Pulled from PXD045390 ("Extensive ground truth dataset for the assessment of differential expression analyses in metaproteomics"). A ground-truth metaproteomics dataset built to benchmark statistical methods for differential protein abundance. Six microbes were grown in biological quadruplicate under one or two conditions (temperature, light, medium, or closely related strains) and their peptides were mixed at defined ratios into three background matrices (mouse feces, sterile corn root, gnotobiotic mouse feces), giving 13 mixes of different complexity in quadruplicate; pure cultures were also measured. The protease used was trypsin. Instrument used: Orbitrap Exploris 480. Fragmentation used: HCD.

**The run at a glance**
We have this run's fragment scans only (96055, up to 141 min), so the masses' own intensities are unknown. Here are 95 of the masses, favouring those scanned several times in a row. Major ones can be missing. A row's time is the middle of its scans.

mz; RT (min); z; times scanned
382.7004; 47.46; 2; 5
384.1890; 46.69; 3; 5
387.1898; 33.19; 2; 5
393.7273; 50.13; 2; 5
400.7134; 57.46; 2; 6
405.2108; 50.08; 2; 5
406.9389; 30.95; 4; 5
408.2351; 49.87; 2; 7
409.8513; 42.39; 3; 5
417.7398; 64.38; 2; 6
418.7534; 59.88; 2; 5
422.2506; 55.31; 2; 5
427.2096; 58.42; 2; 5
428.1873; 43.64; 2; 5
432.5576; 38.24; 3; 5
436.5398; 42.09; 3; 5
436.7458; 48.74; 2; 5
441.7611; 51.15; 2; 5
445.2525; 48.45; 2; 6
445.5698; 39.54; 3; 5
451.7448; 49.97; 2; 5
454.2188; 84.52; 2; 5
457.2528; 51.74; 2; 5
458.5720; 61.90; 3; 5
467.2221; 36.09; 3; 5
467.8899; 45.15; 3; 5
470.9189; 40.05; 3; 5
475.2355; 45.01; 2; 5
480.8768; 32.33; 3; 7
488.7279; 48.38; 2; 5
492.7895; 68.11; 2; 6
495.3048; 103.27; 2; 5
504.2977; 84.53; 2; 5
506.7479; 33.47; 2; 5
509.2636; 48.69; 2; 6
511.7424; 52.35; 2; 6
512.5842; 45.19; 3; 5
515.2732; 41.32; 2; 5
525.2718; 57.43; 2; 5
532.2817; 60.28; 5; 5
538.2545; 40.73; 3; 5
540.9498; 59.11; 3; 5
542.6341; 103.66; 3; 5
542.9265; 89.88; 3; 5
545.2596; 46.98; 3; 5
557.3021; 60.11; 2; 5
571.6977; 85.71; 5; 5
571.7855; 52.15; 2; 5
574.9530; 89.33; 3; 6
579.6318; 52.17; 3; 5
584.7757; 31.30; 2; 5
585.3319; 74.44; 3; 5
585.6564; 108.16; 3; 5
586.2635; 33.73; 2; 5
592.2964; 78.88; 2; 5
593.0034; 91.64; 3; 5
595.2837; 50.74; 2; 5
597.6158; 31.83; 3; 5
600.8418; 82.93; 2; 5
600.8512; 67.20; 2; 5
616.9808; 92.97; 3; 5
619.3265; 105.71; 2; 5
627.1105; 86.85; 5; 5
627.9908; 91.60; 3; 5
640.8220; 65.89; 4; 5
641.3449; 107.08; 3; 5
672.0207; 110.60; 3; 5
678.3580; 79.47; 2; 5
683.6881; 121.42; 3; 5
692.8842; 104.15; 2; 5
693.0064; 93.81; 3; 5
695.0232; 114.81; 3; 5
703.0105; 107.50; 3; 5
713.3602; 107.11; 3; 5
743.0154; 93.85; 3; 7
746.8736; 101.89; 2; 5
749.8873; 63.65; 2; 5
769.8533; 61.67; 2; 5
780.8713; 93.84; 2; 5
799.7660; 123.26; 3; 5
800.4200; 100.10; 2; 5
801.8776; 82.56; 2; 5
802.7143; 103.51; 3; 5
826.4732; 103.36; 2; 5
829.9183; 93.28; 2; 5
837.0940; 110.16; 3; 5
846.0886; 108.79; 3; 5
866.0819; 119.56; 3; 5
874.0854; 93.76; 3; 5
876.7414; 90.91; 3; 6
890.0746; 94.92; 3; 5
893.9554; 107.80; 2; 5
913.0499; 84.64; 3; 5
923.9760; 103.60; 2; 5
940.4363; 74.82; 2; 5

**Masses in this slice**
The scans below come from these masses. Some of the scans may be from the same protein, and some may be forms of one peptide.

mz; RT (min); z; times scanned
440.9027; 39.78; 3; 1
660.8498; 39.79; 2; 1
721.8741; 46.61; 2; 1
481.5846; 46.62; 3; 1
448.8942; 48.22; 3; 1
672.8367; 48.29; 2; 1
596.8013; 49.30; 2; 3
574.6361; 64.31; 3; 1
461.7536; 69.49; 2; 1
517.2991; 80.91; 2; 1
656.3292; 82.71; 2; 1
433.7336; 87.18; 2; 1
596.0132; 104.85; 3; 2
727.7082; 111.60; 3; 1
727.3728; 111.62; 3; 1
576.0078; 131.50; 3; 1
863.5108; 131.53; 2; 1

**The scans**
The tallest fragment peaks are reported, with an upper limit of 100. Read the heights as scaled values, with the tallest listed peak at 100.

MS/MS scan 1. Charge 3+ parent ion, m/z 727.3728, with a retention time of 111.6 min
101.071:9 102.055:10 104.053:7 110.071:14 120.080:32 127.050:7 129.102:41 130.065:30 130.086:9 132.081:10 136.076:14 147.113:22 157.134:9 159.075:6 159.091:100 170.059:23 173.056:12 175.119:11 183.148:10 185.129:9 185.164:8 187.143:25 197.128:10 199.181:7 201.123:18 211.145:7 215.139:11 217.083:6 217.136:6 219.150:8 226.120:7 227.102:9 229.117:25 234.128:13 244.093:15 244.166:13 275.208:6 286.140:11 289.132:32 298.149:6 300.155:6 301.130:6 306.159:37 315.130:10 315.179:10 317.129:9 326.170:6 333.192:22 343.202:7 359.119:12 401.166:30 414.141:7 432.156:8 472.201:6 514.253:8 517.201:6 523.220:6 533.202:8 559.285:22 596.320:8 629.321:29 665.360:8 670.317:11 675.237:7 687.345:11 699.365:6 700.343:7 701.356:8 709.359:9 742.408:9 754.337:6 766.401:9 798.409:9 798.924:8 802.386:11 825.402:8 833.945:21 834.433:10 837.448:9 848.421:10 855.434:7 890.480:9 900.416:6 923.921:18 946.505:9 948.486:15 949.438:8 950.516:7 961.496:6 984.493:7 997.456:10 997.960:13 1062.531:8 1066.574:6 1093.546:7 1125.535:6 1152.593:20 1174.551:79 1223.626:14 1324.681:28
Peptide: GDIDIASALTASDLATFQDKK
Conf.: 0.99
Could also be: -
Matched peaks: [(101.071, "imm(Q)"), (120.080, "imm(F)"), (129.102, "y1-H2O"), (130.086, "y1-NH3"), (147.113, "y1"), (173.056, "b2"), (275.208, "y2"), (286.140, "b3"), (401.166, "b4"), (514.253, "b5"), (665.360, "y5"), (766.401, "y6"), (798.409, "y15²⁺"), (833.945, "y16²⁺"), (837.448, "y7"), (890.480, "y17²⁺"), (950.516, "y8"), (1152.593, "y10"), (1223.626, "y11"), (1324.681, "y12")]
Likely also present: WFDENWKPQFDQPEWK (3+), giving y2 333.192, y4 559.285, y5 687.345, y7 949.438, y9 1174.551

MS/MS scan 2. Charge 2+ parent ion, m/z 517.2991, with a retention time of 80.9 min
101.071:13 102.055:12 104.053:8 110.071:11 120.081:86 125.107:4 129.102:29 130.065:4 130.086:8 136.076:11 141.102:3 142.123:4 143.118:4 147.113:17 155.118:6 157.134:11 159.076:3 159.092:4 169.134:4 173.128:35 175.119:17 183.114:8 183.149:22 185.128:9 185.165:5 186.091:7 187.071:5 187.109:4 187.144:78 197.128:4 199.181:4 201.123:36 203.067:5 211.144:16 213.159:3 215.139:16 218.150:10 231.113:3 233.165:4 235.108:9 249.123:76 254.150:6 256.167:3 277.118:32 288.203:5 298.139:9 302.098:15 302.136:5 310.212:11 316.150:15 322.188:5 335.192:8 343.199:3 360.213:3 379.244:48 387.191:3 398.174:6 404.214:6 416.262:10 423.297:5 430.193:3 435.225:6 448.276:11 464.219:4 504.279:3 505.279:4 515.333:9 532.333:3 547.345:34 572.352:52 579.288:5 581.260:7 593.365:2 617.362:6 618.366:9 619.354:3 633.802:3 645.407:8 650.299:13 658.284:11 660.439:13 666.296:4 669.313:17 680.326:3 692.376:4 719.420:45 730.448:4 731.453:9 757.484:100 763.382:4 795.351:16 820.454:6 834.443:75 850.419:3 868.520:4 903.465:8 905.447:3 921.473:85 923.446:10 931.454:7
Peptide: FEPIVLSTK
Conf.: 0.99
Could also be: -
Matched peaks: [(102.055, "imm(E)"), (120.081, "imm(F)"), (129.102, "y1-H2O"), (130.086, "y1-NH3"), (147.113, "y1"), (249.123, "a2"), (277.118, "b2"), (310.212, "int PIV"), (335.192, "y3"), (379.244, "y7²⁺"), (423.297, "int PIVL"), (448.276, "y4"), (547.345, "y5"), (757.484, "y7"), (868.520, "y8-H2O")]
Likely also present: LSDFGVQLR (2+), giving y1 175.119, b2 201.123, y2 288.203, b3 316.150, y3 416.262, y4 515.333, y5 572.352, y6 719.420, y7 834.443, y8 921.473

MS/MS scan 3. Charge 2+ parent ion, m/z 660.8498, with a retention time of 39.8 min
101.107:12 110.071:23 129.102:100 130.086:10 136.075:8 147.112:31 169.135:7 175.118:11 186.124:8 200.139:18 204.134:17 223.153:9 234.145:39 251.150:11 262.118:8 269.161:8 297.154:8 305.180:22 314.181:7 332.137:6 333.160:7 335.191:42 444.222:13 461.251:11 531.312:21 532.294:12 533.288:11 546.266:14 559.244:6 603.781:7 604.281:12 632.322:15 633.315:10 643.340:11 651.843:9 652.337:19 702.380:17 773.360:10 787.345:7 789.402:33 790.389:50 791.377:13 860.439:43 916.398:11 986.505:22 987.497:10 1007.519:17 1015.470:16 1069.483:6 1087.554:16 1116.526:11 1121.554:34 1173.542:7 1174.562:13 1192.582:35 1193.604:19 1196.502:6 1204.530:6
Peptide: KANFASGNPVTSK
Conf.: 0.99
Could also be: -
Matched peaks: [(101.107, "a1"), (129.102, "y1-H2O"), (130.086, "y1-NH3"), (147.112, "y1"), (200.139, "b2"), (234.145, "y2"), (262.118, "int NF"), (297.154, "b3-NH3"), (314.181, "b3"), (335.191, "y3"), (444.222, "b9²⁺"), (461.251, "b4"), (531.312, "y5"), (532.294, "b5"), (651.843, "prec-H2O²⁺"), (652.337, "prec-NH3²⁺"), (702.380, "y7"), (773.360, "b8-NH3"), (789.402, "y8"), (790.389, "b8"), (860.439, "y9"), (986.505, "b10"), (1007.519, "y10"), (1087.554, "b11"), (1121.554, "y11"), (1174.562, "b12"), (1192.582, "y12")]

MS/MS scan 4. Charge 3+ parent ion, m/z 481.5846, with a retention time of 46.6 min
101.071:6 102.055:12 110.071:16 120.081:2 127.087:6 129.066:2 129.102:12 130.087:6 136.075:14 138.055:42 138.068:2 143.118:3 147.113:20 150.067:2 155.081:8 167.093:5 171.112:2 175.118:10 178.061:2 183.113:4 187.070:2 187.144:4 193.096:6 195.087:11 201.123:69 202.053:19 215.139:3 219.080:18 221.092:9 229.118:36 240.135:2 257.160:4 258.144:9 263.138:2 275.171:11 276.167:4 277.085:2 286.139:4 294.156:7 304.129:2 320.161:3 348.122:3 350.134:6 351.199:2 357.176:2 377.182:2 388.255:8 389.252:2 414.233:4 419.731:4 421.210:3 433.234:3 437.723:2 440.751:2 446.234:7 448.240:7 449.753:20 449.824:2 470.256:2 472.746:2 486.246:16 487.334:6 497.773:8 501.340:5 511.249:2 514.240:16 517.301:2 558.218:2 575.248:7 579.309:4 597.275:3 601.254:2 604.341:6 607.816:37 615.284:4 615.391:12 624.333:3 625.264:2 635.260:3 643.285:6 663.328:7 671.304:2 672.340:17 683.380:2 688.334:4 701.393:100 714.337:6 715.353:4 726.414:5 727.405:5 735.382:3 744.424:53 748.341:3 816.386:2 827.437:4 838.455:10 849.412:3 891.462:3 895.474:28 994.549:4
Peptide: VEGYVGHPSQLTR
Conf.: 0.99
Could also be: -
Matched peaks: [(101.071, "imm(Q)"), (102.055, "imm(E)"), (110.071, "imm(H)"), (136.075, "imm(Y)"), (167.093, "int GH-CO"), (175.118, "y1"), (187.070, "int EG"), (187.144, "int LT-CO"), (193.096, "int GY-CO"), (195.087, "int GH"), (201.123, "a2"), (215.139, "int LT"), (221.092, "int GY"), (229.118, "b2"), (258.144, "a3"), (263.138, "int YV"), (276.167, "y2"), (286.139, "b3"), (294.156, "y5-NH3²⁺"), (320.161, "int GYV"), (350.134, "int EGY"), (351.199, "y6²⁺"), (377.182, "int GYVG"), (389.252, "y3"), (419.731, "y7²⁺"), (448.240, "y8²⁺"), (497.773, "y9²⁺"), (517.301, "y4"), (579.309, "y10²⁺"), (604.341, "y5"), (607.816, "y11²⁺"), (663.328, "y12-H2O²⁺"), (672.340, "y12²⁺"), (683.380, "y6-H2O"), (701.393, "y6"), (838.455, "y7"), (895.474, "y8"), (994.549, "y9")]
Likely also present: AM(+15.99)ENLLQK (2+), giving y1 147.113, b2 219.080, y2 275.171, b3 348.122, y3 388.255, y4 501.340, b5 575.248, b6 688.334, y6 744.424, b7 816.386, y7 891.462

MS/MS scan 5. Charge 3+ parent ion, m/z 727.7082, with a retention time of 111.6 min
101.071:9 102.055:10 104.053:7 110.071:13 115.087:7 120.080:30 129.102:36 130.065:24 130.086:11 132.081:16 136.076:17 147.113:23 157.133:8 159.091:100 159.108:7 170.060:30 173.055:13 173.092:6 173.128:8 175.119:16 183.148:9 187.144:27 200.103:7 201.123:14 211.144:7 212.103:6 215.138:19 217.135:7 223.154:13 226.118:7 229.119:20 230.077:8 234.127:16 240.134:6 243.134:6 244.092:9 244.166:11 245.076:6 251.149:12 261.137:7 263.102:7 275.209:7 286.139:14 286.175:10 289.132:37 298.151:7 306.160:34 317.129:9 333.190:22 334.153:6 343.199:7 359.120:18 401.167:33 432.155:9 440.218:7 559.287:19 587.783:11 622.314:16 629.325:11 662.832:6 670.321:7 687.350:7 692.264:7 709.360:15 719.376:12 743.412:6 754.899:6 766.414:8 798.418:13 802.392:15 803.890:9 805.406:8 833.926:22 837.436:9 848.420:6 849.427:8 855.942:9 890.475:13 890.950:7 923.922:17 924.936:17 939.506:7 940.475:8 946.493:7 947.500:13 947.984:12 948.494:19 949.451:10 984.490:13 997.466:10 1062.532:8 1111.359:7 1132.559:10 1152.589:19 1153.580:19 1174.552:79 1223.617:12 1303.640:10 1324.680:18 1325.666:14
Peptide: GDIDIASALTASDLATFQDKK as its M+1 isotope
Conf.: 0.99
Could also be: -
Matched peaks: [(101.071, "imm(Q)"), (120.080, "imm(F)"), (129.102, "y1-H2O"), (130.086, "y1-NH3"), (147.113, "y1"), (173.055, "b2"), (275.209, "y2"), (286.139, "b3"), (286.175, "int ALT"), (333.190, "y5²⁺"), (343.199, "int IASA"), (401.167, "b4"), (662.832, "y12²⁺"), (719.376, "y13²⁺"), (754.899, "y14²⁺"), (766.414, "y6"), (798.418, "y15²⁺"), (833.926, "y16²⁺"), (837.436, "y7"), (890.475, "y17²⁺"), (947.984, "y18²⁺"), (948.494, "y18²⁺ iso1"), (1152.589, "y10"), (1223.617, "y11"), (1324.680, "y12"), (1325.666, "b14-H2O")]

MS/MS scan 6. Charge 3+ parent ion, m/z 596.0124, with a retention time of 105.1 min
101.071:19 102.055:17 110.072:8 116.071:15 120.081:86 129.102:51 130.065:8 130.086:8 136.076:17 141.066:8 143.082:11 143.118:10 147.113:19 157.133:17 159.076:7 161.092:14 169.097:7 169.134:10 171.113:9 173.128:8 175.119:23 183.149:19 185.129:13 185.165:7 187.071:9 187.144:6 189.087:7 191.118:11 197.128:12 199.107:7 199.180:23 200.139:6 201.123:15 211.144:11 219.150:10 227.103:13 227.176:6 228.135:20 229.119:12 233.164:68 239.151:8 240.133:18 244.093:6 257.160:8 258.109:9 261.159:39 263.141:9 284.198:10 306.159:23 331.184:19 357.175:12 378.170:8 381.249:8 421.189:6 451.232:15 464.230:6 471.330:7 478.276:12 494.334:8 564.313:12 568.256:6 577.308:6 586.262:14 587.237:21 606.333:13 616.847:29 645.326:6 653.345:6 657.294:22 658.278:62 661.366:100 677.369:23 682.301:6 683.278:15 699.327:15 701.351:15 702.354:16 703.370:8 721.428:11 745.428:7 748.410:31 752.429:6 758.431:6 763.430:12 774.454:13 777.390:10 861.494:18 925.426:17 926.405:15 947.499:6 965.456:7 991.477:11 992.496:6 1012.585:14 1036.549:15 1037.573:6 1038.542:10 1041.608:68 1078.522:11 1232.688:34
Peptide: LFVEQKPAVLPLFER
Conf.: 0.99
Could also be: -
Matched peaks: [(101.071, "imm(Q)"), (102.055, "imm(E)"), (120.081, "imm(F)"), (175.119, "y1"), (233.164, "a2"), (261.159, "b2"), (284.198, "int AVL"), (331.184, "y5²⁺"), (357.175, "int VEQ"), (381.249, "int PAVL"), (451.232, "y3"), (564.313, "y4"), (661.366, "y5"), (745.428, "b6"), (763.430, "y13²⁺"), (774.454, "y6"), (1012.585, "b9"), (1041.608, "y9")]

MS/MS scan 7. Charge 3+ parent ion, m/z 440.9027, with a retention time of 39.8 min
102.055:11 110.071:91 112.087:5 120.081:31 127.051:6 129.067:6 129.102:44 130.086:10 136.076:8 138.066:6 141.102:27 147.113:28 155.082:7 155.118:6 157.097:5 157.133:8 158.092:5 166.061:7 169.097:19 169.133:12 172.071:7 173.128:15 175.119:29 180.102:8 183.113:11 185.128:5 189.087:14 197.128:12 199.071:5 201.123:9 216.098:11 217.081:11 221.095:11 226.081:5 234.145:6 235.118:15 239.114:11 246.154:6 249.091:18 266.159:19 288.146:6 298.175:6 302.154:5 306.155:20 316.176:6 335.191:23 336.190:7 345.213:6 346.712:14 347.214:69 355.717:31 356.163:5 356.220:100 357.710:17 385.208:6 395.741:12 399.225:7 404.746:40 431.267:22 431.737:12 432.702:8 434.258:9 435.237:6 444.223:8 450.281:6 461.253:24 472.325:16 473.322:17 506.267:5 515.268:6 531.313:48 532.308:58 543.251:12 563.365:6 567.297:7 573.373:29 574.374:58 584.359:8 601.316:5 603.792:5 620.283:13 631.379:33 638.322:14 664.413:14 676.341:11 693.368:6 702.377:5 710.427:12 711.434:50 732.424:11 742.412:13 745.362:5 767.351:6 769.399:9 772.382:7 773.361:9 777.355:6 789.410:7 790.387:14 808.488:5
The same neutral mass as scan 3, at another charge and at about the same time. Recurring here: that scan's b8, b9²⁺, y1, y2, y3, y5, y7 and y8.
Peptide: KANFASGNPVTSK
Conf.: 0.99
Could also be: -
Matched peaks: [(120.081, "imm(F)"), (129.102, "y1-H2O"), (130.086, "y1-NH3"), (147.113, "y1"), (183.113, "b2-NH3"), (234.145, "y2"), (266.159, "y5²⁺"), (335.191, "y3"), (434.258, "y4"), (444.223, "b9²⁺"), (461.253, "b4"), (531.313, "y5"), (601.316, "b6-H2O"), (676.341, "b7"), (702.377, "y7"), (772.382, "b8-H2O"), (773.361, "b8-NH3"), (789.410, "y8"), (790.387, "b8")]

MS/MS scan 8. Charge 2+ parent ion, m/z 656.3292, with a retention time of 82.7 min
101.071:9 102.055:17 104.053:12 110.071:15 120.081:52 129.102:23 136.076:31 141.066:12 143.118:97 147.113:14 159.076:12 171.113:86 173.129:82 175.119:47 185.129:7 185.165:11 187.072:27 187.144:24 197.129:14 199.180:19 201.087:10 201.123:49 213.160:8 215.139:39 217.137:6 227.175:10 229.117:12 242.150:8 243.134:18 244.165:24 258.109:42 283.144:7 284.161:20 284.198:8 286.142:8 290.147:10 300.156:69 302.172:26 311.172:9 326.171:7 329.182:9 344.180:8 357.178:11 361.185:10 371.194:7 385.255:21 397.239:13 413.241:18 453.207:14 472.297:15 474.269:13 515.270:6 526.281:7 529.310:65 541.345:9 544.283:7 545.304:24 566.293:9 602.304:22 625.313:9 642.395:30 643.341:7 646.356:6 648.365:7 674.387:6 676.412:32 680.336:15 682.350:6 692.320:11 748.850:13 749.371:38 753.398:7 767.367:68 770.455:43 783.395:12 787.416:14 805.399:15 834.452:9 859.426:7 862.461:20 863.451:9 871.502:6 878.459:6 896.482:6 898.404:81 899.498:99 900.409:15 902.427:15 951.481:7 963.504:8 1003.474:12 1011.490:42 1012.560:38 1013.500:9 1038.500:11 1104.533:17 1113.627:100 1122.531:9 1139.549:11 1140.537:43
Peptide: AVEIMSNLYDR as its M+1 isotope
Conf.: 0.99
Could also be: -
Matched peaks: [(102.055, "imm(E)"), (104.053, "imm(M)"), (136.076, "imm(Y)"), (143.118, "a2"), (171.113, "b2"), (175.119, "y1"), (290.147, "y2"), (300.156, "b3"), (413.241, "b4"), (453.207, "y3"), (544.283, "b5"), (566.293, "y4"), (680.336, "y5"), (767.367, "y6"), (898.404, "y7"), (1011.490, "y8"), (1122.531, "y9-H2O"), (1140.537, "y9")]

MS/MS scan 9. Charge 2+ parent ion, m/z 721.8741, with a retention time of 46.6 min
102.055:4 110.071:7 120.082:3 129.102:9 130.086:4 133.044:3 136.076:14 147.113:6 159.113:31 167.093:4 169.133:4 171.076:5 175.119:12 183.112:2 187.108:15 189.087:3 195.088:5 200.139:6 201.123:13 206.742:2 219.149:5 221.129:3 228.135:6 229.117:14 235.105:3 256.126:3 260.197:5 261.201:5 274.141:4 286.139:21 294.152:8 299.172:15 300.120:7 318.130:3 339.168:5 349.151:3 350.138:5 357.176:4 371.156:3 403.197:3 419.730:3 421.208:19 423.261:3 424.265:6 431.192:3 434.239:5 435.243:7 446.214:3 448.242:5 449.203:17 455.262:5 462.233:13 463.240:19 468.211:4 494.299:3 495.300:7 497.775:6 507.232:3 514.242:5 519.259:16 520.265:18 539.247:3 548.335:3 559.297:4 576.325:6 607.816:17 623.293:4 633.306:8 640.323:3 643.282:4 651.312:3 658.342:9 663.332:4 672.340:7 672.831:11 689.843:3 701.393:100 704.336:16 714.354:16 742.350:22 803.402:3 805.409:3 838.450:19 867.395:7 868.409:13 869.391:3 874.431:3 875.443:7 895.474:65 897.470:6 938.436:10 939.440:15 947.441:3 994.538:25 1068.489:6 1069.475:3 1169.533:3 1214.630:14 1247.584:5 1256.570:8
The same neutral mass as scan 4, in a different charge state and at about the same time. The peaks in common include scan 4's y7, y7²⁺, y8, y8²⁺, y9, y9²⁺, y11²⁺ and y12²⁺.
Peptide: VEGYVGHPSQLTR
Conf.: 0.99
Could also be: -
Matched peaks: [(102.055, "imm(E)"), (110.071, "imm(H)"), (136.076, "imm(Y)"), (167.093, "int GH-CO"), (175.119, "y1"), (195.088, "int GH"), (201.123, "a2"), (229.117, "b2"), (286.139, "b3"), (419.730, "y7²⁺"), (421.208, "a4"), (431.192, "b4-H2O"), (448.242, "y8²⁺"), (449.203, "b4"), (497.775, "y9²⁺"), (607.816, "y11²⁺"), (663.332, "y12-H2O²⁺"), (672.340, "y12²⁺"), (701.393, "y6"), (714.354, "a7"), (742.350, "b7"), (838.450, "y7"), (895.474, "y8"), (994.538, "y9"), (1214.630, "y11")]
Likely also present: SVSTEAYANPQM(+15.99)K (2+), giving y1 147.113, b2 187.108, b3 274.141, y4 519.259, y5 633.306, y6 704.336, y8 938.436

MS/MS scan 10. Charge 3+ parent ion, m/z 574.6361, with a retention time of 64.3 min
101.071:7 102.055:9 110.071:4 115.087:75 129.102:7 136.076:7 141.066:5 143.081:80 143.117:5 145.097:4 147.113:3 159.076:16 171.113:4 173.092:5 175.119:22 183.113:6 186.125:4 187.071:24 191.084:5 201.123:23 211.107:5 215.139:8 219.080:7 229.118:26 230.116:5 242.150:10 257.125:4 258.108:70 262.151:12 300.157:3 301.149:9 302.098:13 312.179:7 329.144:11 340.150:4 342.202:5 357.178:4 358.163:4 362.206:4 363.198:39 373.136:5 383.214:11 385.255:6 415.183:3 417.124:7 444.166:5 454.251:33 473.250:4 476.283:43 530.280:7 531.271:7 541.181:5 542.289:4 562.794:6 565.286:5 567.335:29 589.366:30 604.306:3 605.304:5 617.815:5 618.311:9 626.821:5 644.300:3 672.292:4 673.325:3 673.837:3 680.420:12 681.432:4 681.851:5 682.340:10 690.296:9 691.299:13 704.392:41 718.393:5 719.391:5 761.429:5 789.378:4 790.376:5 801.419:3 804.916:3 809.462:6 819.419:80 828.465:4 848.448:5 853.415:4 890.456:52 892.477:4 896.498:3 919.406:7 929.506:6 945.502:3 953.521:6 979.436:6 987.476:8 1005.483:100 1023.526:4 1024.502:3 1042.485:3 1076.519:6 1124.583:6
Peptide: IDIQQGNGSEIIAAHR
Conf.: 0.99
Could also be: -
Matched peaks: [(101.071, "imm(Q)"), (102.055, "imm(E)"), (110.071, "imm(H)"), (175.119, "y1"), (201.123, "a2"), (211.107, "b2-H2O"), (229.118, "b2"), (312.179, "y2"), (342.202, "b3"), (383.214, "y3"), (454.251, "y4"), (562.794, "y11²⁺"), (567.335, "y5"), (617.815, "y12-H2O²⁺"), (618.311, "y12-NH3²⁺"), (626.821, "y12²⁺"), (680.420, "y6"), (681.851, "y13-H2O²⁺"), (682.340, "y13-NH3²⁺"), (804.916, "y15²⁺"), (809.462, "y7"), (896.498, "y8"), (953.521, "y9"), (1042.485, "b10"), (1124.583, "y11")]
Likely also present: AADADDLLTSR (2+), giving b2 143.081, b3 258.108, y2 262.151, b4 329.144, y3 363.198, y4 476.283, y5 589.366, y6 704.392, y7 819.419, y8 890.456, y9 1005.483, y10 1076.519

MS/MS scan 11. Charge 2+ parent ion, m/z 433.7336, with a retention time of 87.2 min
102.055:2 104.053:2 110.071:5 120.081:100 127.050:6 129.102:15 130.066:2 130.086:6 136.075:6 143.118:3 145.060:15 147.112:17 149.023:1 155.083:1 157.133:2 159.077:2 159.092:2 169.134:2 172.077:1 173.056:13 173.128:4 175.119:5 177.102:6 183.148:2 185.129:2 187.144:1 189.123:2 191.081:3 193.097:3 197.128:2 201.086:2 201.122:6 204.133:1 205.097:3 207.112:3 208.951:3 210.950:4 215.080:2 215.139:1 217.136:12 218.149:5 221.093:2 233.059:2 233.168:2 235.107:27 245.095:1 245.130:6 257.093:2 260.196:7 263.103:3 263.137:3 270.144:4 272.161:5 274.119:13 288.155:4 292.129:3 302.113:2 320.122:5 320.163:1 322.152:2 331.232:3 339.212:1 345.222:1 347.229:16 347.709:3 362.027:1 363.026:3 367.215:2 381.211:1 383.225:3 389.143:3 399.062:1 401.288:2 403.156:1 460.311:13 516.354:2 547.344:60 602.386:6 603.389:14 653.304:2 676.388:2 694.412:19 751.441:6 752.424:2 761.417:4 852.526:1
Peptide: DGFSLSLK
Conf.: 0.99
Could also be: -
Matched peaks: [(120.081, "imm(F)"), (129.102, "y1-H2O"), (130.086, "y1-NH3"), (145.060, "a2"), (147.112, "y1"), (173.056, "b2"), (173.128, "int SL-CO"), (177.102, "int GF-CO"), (201.122, "int SL"), (205.097, "int GF"), (207.112, "int FS-CO"), (235.107, "int FS"), (260.196, "y2"), (270.144, "int SLS-H2O"), (288.155, "int SLS"), (292.129, "a3"), (302.113, "b3-H2O"), (320.122, "b3"), (347.229, "y3"), (347.709, "y6²⁺"), (367.215, "y7-H2O²⁺"), (389.143, "b4-H2O"), (460.311, "y4"), (547.344, "y5"), (694.412, "y6")]

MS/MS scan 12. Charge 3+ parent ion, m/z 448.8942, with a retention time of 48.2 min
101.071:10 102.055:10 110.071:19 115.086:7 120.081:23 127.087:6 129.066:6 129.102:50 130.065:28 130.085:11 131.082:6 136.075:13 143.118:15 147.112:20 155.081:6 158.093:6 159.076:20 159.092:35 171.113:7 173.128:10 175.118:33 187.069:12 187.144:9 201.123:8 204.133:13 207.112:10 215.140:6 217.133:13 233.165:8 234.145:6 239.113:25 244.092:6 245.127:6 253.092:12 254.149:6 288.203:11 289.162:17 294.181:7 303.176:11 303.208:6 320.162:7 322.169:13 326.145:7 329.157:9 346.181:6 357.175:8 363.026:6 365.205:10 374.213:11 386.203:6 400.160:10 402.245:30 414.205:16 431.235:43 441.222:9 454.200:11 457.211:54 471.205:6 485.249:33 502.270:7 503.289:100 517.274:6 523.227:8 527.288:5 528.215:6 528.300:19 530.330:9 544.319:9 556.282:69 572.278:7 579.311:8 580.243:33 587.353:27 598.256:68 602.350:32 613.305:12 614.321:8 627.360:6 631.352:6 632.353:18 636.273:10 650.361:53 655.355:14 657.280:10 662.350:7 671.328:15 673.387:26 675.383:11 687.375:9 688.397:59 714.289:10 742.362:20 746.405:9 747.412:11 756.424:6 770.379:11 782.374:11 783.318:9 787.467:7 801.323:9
Peptide: THSAGSGPFTLNR
Conf.: 0.99
Could also be: -
Matched peaks: [(110.071, "imm(H)"), (120.081, "imm(F)"), (158.093, "y1-NH3"), (175.118, "y1"), (239.113, "b2"), (289.162, "y2"), (326.145, "b3"), (365.205, "y6-H2O²⁺"), (374.213, "y6²⁺"), (402.245, "y3"), (454.200, "b5"), (503.289, "y4"), (523.227, "b6-H2O"), (580.243, "b7-H2O"), (598.256, "b7"), (613.305, "y12-H2O²⁺"), (632.353, "y5-H2O"), (650.361, "y5"), (747.412, "y6")]
Likely also present: RGDQVVTGGGLVGK (3+), giving y1 147.112, y2 204.133, b3 329.157, b4 457.211, y6 530.330, b5 556.282, y7 587.353, b6 655.355, y8 688.397, y9 787.467

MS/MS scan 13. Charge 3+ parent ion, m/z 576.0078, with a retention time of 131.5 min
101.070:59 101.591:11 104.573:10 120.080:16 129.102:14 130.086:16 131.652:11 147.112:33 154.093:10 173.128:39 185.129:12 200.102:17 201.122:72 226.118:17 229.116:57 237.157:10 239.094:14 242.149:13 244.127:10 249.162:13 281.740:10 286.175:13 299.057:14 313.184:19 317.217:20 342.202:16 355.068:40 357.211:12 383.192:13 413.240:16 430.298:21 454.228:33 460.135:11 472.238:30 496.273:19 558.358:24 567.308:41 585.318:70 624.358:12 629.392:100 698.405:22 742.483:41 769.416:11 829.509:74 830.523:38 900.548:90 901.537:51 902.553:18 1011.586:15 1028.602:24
Peptide: IDLATAIQASLAQIGIK
Conf.: 0.99
Could also be: -
Matched peaks: [(101.070, "imm(Q)"), (129.102, "y1-H2O"), (130.086, "y1-NH3"), (147.112, "y1"), (185.129, "int LA"), (200.102, "int QA"), (201.122, "a2"), (226.118, "int ATA-H2O"), (229.116, "b2"), (242.149, "int IQ"), (244.127, "int ATA"), (286.175, "int LAT"), (313.184, "int AIQ"), (317.217, "y3"), (342.202, "b3"), (357.211, "int LATA"), (413.240, "b4"), (430.298, "y4"), (496.273, "b5-H2O"), (558.358, "y5"), (567.308, "b6-H2O"), (585.318, "b6"), (629.392, "y6"), (698.405, "b7"), (742.483, "y7"), (829.509, "y8"), (900.548, "y9"), (1011.586, "y10-NH3"), (1028.602, "y10")]

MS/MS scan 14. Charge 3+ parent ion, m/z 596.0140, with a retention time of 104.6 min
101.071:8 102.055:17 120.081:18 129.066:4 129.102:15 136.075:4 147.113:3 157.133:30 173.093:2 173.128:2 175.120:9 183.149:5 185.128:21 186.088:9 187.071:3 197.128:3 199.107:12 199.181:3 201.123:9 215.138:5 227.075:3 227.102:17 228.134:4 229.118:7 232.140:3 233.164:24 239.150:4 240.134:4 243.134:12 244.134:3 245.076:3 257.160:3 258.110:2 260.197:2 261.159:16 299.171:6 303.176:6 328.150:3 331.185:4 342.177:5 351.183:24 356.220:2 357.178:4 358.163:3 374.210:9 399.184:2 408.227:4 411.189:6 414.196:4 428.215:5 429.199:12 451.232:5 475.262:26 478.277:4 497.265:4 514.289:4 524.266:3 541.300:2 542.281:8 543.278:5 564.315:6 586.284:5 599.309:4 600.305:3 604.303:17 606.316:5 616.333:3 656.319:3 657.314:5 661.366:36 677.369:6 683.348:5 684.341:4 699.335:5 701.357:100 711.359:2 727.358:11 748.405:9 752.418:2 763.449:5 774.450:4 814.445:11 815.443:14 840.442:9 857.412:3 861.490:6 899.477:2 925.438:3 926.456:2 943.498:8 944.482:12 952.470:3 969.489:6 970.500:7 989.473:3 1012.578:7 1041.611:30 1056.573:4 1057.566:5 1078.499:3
Same precursor as scan 6 and at about the same time. The peaks in common include that scan's b9, y1, y3, y4, y5, y5²⁺, y6 and y9.
Peptide: LFVEQKPAVLPLFER
Conf.: 0.99
Could also be: -
Matched peaks: [(101.071, "imm(Q)"), (102.055, "imm(E)"), (120.081, "imm(F)"), (175.120, "y1"), (233.164, "a2"), (261.159, "b2"), (331.185, "y5²⁺"), (357.178, "int VEQ"), (451.232, "y3"), (564.315, "y4"), (599.309, "b5-H2O"), (600.305, "b5-NH3"), (661.366, "y5"), (763.449, "y13²⁺"), (774.450, "y6"), (1012.578, "b9"), (1041.611, "y9")]
Likely also present: ALEDIGQLELPETAAGR (3+), giving b2 185.128, y2 232.140, y3 303.176, b4 429.199, y5 475.262, b5 542.281, y6 604.303, y7 701.357, b7 727.358, y8 814.445, b8 840.442, b9 969.489, y10 1056.573

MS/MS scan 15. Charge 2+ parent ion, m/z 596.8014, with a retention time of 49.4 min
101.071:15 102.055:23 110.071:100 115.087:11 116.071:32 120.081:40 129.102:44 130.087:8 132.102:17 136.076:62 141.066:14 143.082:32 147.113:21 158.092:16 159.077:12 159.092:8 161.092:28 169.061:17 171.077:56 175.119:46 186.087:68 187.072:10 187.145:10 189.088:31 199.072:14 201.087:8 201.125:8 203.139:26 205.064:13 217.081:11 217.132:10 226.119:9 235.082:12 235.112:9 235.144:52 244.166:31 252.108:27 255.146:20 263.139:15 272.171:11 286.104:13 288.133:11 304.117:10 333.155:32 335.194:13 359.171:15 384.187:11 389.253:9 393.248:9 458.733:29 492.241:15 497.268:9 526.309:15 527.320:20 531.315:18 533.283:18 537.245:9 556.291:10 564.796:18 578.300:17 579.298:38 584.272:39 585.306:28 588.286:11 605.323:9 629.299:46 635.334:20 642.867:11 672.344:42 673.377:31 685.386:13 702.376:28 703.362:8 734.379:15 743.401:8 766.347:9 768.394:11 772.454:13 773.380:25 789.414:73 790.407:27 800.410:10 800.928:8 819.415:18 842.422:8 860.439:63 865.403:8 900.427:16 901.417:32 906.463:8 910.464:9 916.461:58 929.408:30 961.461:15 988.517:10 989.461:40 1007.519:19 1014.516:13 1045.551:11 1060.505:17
Relative to scan 3, the neutral mass is about 128.10 Da lighter. Recurring here: scan 3's y1, y3, y5, y7, y8, y9 and y10. Shifted by that mass: scan 3's b3 to 186.087 (b2 here), b4 to 333.155 (b3 here).
Peptide: ANFASGNPVTSK
Conf.: 0.99
Could also be: -
Matched peaks: [(120.081, "imm(F)"), (129.102, "y1-H2O"), (130.087, "y1-NH3"), (147.113, "y1"), (158.092, "a2"), (169.061, "b2-NH3"), (186.087, "b2"), (333.155, "b3"), (335.194, "y3"), (531.315, "y5"), (588.286, "prec-NH3²⁺"), (702.376, "y7"), (789.414, "y8"), (860.439, "y9"), (1007.519, "y10")]

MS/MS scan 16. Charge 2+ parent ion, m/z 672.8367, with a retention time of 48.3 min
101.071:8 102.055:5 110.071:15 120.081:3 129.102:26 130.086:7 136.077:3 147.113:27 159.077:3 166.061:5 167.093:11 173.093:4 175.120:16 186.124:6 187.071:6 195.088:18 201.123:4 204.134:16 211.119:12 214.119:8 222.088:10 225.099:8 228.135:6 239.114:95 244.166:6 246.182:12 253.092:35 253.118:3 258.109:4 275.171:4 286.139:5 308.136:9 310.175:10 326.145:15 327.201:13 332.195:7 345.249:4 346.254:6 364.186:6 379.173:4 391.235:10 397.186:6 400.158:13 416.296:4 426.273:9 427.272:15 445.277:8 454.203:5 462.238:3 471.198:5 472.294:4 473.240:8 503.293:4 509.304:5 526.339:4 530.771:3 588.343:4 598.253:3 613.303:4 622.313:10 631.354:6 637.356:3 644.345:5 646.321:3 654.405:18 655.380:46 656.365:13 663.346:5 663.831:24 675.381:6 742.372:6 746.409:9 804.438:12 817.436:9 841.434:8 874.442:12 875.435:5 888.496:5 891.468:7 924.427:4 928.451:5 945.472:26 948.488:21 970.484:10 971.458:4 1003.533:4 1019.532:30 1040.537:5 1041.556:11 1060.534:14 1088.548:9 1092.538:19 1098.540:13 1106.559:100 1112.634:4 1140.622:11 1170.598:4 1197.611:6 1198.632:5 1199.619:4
The same neutral mass as scan 12, at another charge and at about the same time. Shared peaks include scan 12's b2, b3, b5, b7, y1 and y4.
Peptide: THSAGSGPFTLNR
Conf.: 0.99
Could also be: -
Matched peaks: [(110.071, "imm(H)"), (120.081, "imm(F)"), (175.120, "y1"), (211.119, "a2"), (239.114, "b2"), (308.136, "b3-H2O"), (326.145, "b3"), (379.173, "b4-H2O"), (397.186, "b4"), (454.203, "b5"), (503.293, "y4"), (598.253, "b7"), (613.303, "y12-H2O²⁺"), (622.313, "y12²⁺"), (663.831, "prec-H2O²⁺"), (804.438, "y7"), (874.442, "y8-NH3"), (891.468, "y8"), (948.488, "y9"), (1019.532, "y10"), (1088.548, "y11-H2O"), (1106.559, "y11")]

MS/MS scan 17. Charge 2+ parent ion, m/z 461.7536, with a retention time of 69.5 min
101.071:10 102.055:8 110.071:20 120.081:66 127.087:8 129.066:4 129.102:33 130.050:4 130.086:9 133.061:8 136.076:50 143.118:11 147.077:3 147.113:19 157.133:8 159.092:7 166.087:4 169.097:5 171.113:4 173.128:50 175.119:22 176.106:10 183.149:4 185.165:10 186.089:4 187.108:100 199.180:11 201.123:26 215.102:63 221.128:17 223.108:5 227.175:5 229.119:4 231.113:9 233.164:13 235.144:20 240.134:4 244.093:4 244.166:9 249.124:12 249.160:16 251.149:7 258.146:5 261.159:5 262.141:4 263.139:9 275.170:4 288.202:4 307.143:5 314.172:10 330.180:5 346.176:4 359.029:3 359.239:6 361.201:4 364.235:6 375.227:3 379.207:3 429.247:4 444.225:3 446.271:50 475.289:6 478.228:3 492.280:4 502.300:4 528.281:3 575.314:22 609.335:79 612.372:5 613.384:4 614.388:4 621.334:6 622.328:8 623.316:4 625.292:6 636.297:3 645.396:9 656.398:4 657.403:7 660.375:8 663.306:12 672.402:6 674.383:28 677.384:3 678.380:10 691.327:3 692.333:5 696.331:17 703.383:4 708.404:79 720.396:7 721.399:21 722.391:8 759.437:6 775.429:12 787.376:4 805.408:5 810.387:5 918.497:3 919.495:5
Peptide: DVVYSLAR
Conf.: 0.75
Could also be: anything else, 0.25
Matched peaks: [(136.076, "imm(Y)"), (175.119, "y1"), (187.108, "a2"), (215.102, "b2"), (314.172, "b3"), (359.239, "y3"), (429.247, "y4-NH3"), (446.271, "y4"), (609.335, "y5"), (708.404, "y6")]

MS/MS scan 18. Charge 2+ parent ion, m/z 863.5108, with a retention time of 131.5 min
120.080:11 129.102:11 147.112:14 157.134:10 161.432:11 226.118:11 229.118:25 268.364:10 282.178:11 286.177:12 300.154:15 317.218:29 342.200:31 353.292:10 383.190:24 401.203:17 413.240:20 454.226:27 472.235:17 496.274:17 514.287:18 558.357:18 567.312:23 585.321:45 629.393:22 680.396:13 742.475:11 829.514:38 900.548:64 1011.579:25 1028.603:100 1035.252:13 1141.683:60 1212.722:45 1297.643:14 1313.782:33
Same neutral mass as scan 13, at another charge and at about the same time. Recurring here: scan 13's y1, y3, y5, y6, y7, y8, y9 and y10.
Peptide: IDLATAIQASLAQIGIK
Conf.: 0.99
Could also be: -
Matched peaks: [(129.102, "y1-H2O"), (147.112, "y1"), (229.118, "b2"), (300.154, "int DLA"), (317.218, "y3"), (342.200, "b3"), (401.203, "int DLAT"), (413.240, "b4"), (496.274, "b5-H2O"), (514.287, "b5"), (558.357, "y5"), (567.312, "b6-H2O"), (585.321, "b6"), (629.393, "y6"), (680.396, "b7-H2O"), (742.475, "y7"), (829.514, "y8"), (900.548, "y9"), (1011.579, "y10-NH3"), (1028.603, "y10"), (1141.683, "y11"), (1212.722, "y12"), (1313.782, "y13")]

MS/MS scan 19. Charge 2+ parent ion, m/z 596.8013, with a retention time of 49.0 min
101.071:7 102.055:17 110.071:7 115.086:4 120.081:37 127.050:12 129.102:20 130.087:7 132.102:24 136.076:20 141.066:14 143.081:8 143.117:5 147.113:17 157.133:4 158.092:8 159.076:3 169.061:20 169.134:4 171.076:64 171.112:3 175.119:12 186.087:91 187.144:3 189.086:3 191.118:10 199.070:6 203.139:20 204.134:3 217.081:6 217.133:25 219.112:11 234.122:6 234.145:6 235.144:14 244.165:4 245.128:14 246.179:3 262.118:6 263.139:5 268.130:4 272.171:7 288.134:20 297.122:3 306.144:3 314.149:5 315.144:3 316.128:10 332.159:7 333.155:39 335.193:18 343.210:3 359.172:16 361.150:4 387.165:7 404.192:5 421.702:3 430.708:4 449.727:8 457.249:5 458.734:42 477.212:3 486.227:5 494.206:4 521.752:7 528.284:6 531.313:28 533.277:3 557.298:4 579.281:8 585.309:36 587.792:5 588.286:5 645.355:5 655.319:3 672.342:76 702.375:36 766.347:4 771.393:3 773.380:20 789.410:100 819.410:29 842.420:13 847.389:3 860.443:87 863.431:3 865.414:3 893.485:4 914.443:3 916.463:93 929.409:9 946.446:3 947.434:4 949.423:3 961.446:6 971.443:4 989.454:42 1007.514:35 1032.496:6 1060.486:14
Same precursor as scan 15 and at about the same time. Shared peaks include scan 15's b3, y1, y3, y5, y7, y8, y9 and y10.
Peptide: ANFASGNPVTSK
Conf.: 0.99
Could also be: -
Matched peaks: [(120.081, "imm(F)"), (129.102, "y1-H2O"), (130.087, "y1-NH3"), (147.113, "y1"), (158.092, "a2"), (169.061, "b2-NH3"), (186.087, "b2"), (234.145, "y2"), (288.134, "int FAS-H2O"), (306.144, "int FAS"), (315.144, "b3-H2O"), (316.128, "b3-NH3"), (333.155, "b3"), (335.193, "y3"), (387.165, "b4-NH3"), (404.192, "b4"), (531.313, "y5"), (587.792, "prec-H2O²⁺"), (588.286, "prec-NH3²⁺"), (645.355, "y6"), (702.375, "y7"), (771.393, "y8-H2O"), (789.410, "y8"), (860.443, "y9"), (1007.514, "y10")]

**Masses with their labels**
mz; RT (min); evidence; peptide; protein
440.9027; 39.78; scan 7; KANFASGNPVTSK; Solute-binding component of ABC transporter (Q1MGU0)
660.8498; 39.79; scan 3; KANFASGNPVTSK; Solute-binding component of ABC transporter (Q1MGU0)
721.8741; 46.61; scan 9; VEGYVGHPSQLTR; Solute-binding component of ABC transporter (Q1MGU0)
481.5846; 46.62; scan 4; VEGYVGHPSQLTR; Solute-binding component of ABC transporter (Q1MGU0)
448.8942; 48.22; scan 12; THSAGSGPFTLNR; Solute-binding component of ABC transporter (Q1MGU0)
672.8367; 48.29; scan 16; THSAGSGPFTLNR; Solute-binding component of ABC transporter (Q1MGU0)
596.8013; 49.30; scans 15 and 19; ANFASGNPVTSK; Solute-binding component of ABC transporter (Q1MGU0)
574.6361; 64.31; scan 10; IDIQQGNGSEIIAAHR; Solute-binding component of ABC transporter (Q1MGU0)
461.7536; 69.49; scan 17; DVVYSLAR (uncertain); Solute-binding component of ABC transporter (Q1MGU0), if the peptide is right
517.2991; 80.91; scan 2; FEPIVLSTK; Solute-binding component of ABC transporter (Q1MGU0)
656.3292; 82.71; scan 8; AVEIMSNLYDR as its M+1 isotope; Solute-binding component of ABC transporter (Q1MGU0)
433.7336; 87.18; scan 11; DGFSLSLK; Solute-binding component of ABC transporter (Q1MGU0)
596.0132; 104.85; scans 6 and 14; LFVEQKPAVLPLFER; Solute-binding component of ABC transporter (Q1MGU0)
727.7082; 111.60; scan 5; GDIDIASALTASDLATFQDKK as its M+1 isotope; Solute-binding component of ABC transporter (Q1MGU0)
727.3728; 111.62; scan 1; GDIDIASALTASDLATFQDKK; Solute-binding component of ABC transporter (Q1MGU0)
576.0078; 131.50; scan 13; IDLATAIQASLAQIGIK; Solute-binding component of ABC transporter (Q1MGU0)
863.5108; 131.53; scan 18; IDLATAIQASLAQIGIK; Solute-binding component of ABC transporter (Q1MGU0)

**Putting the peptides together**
- Scans 1, 2, 3, 4, 5, 6, 7, 8, 9, 10, 11, 12, 13, 14, 15, 16, 18 and 19: 11 peptides of Solute-binding component of ABC transporter (RL2338, Q1MGU0, Rhizobium johnstonii). These scans cover residues 55-65, 96-108, 196-208, 251-271, 360-367, 375-407 and 485-521 of its 531 residues. Scan 17 may belong here too.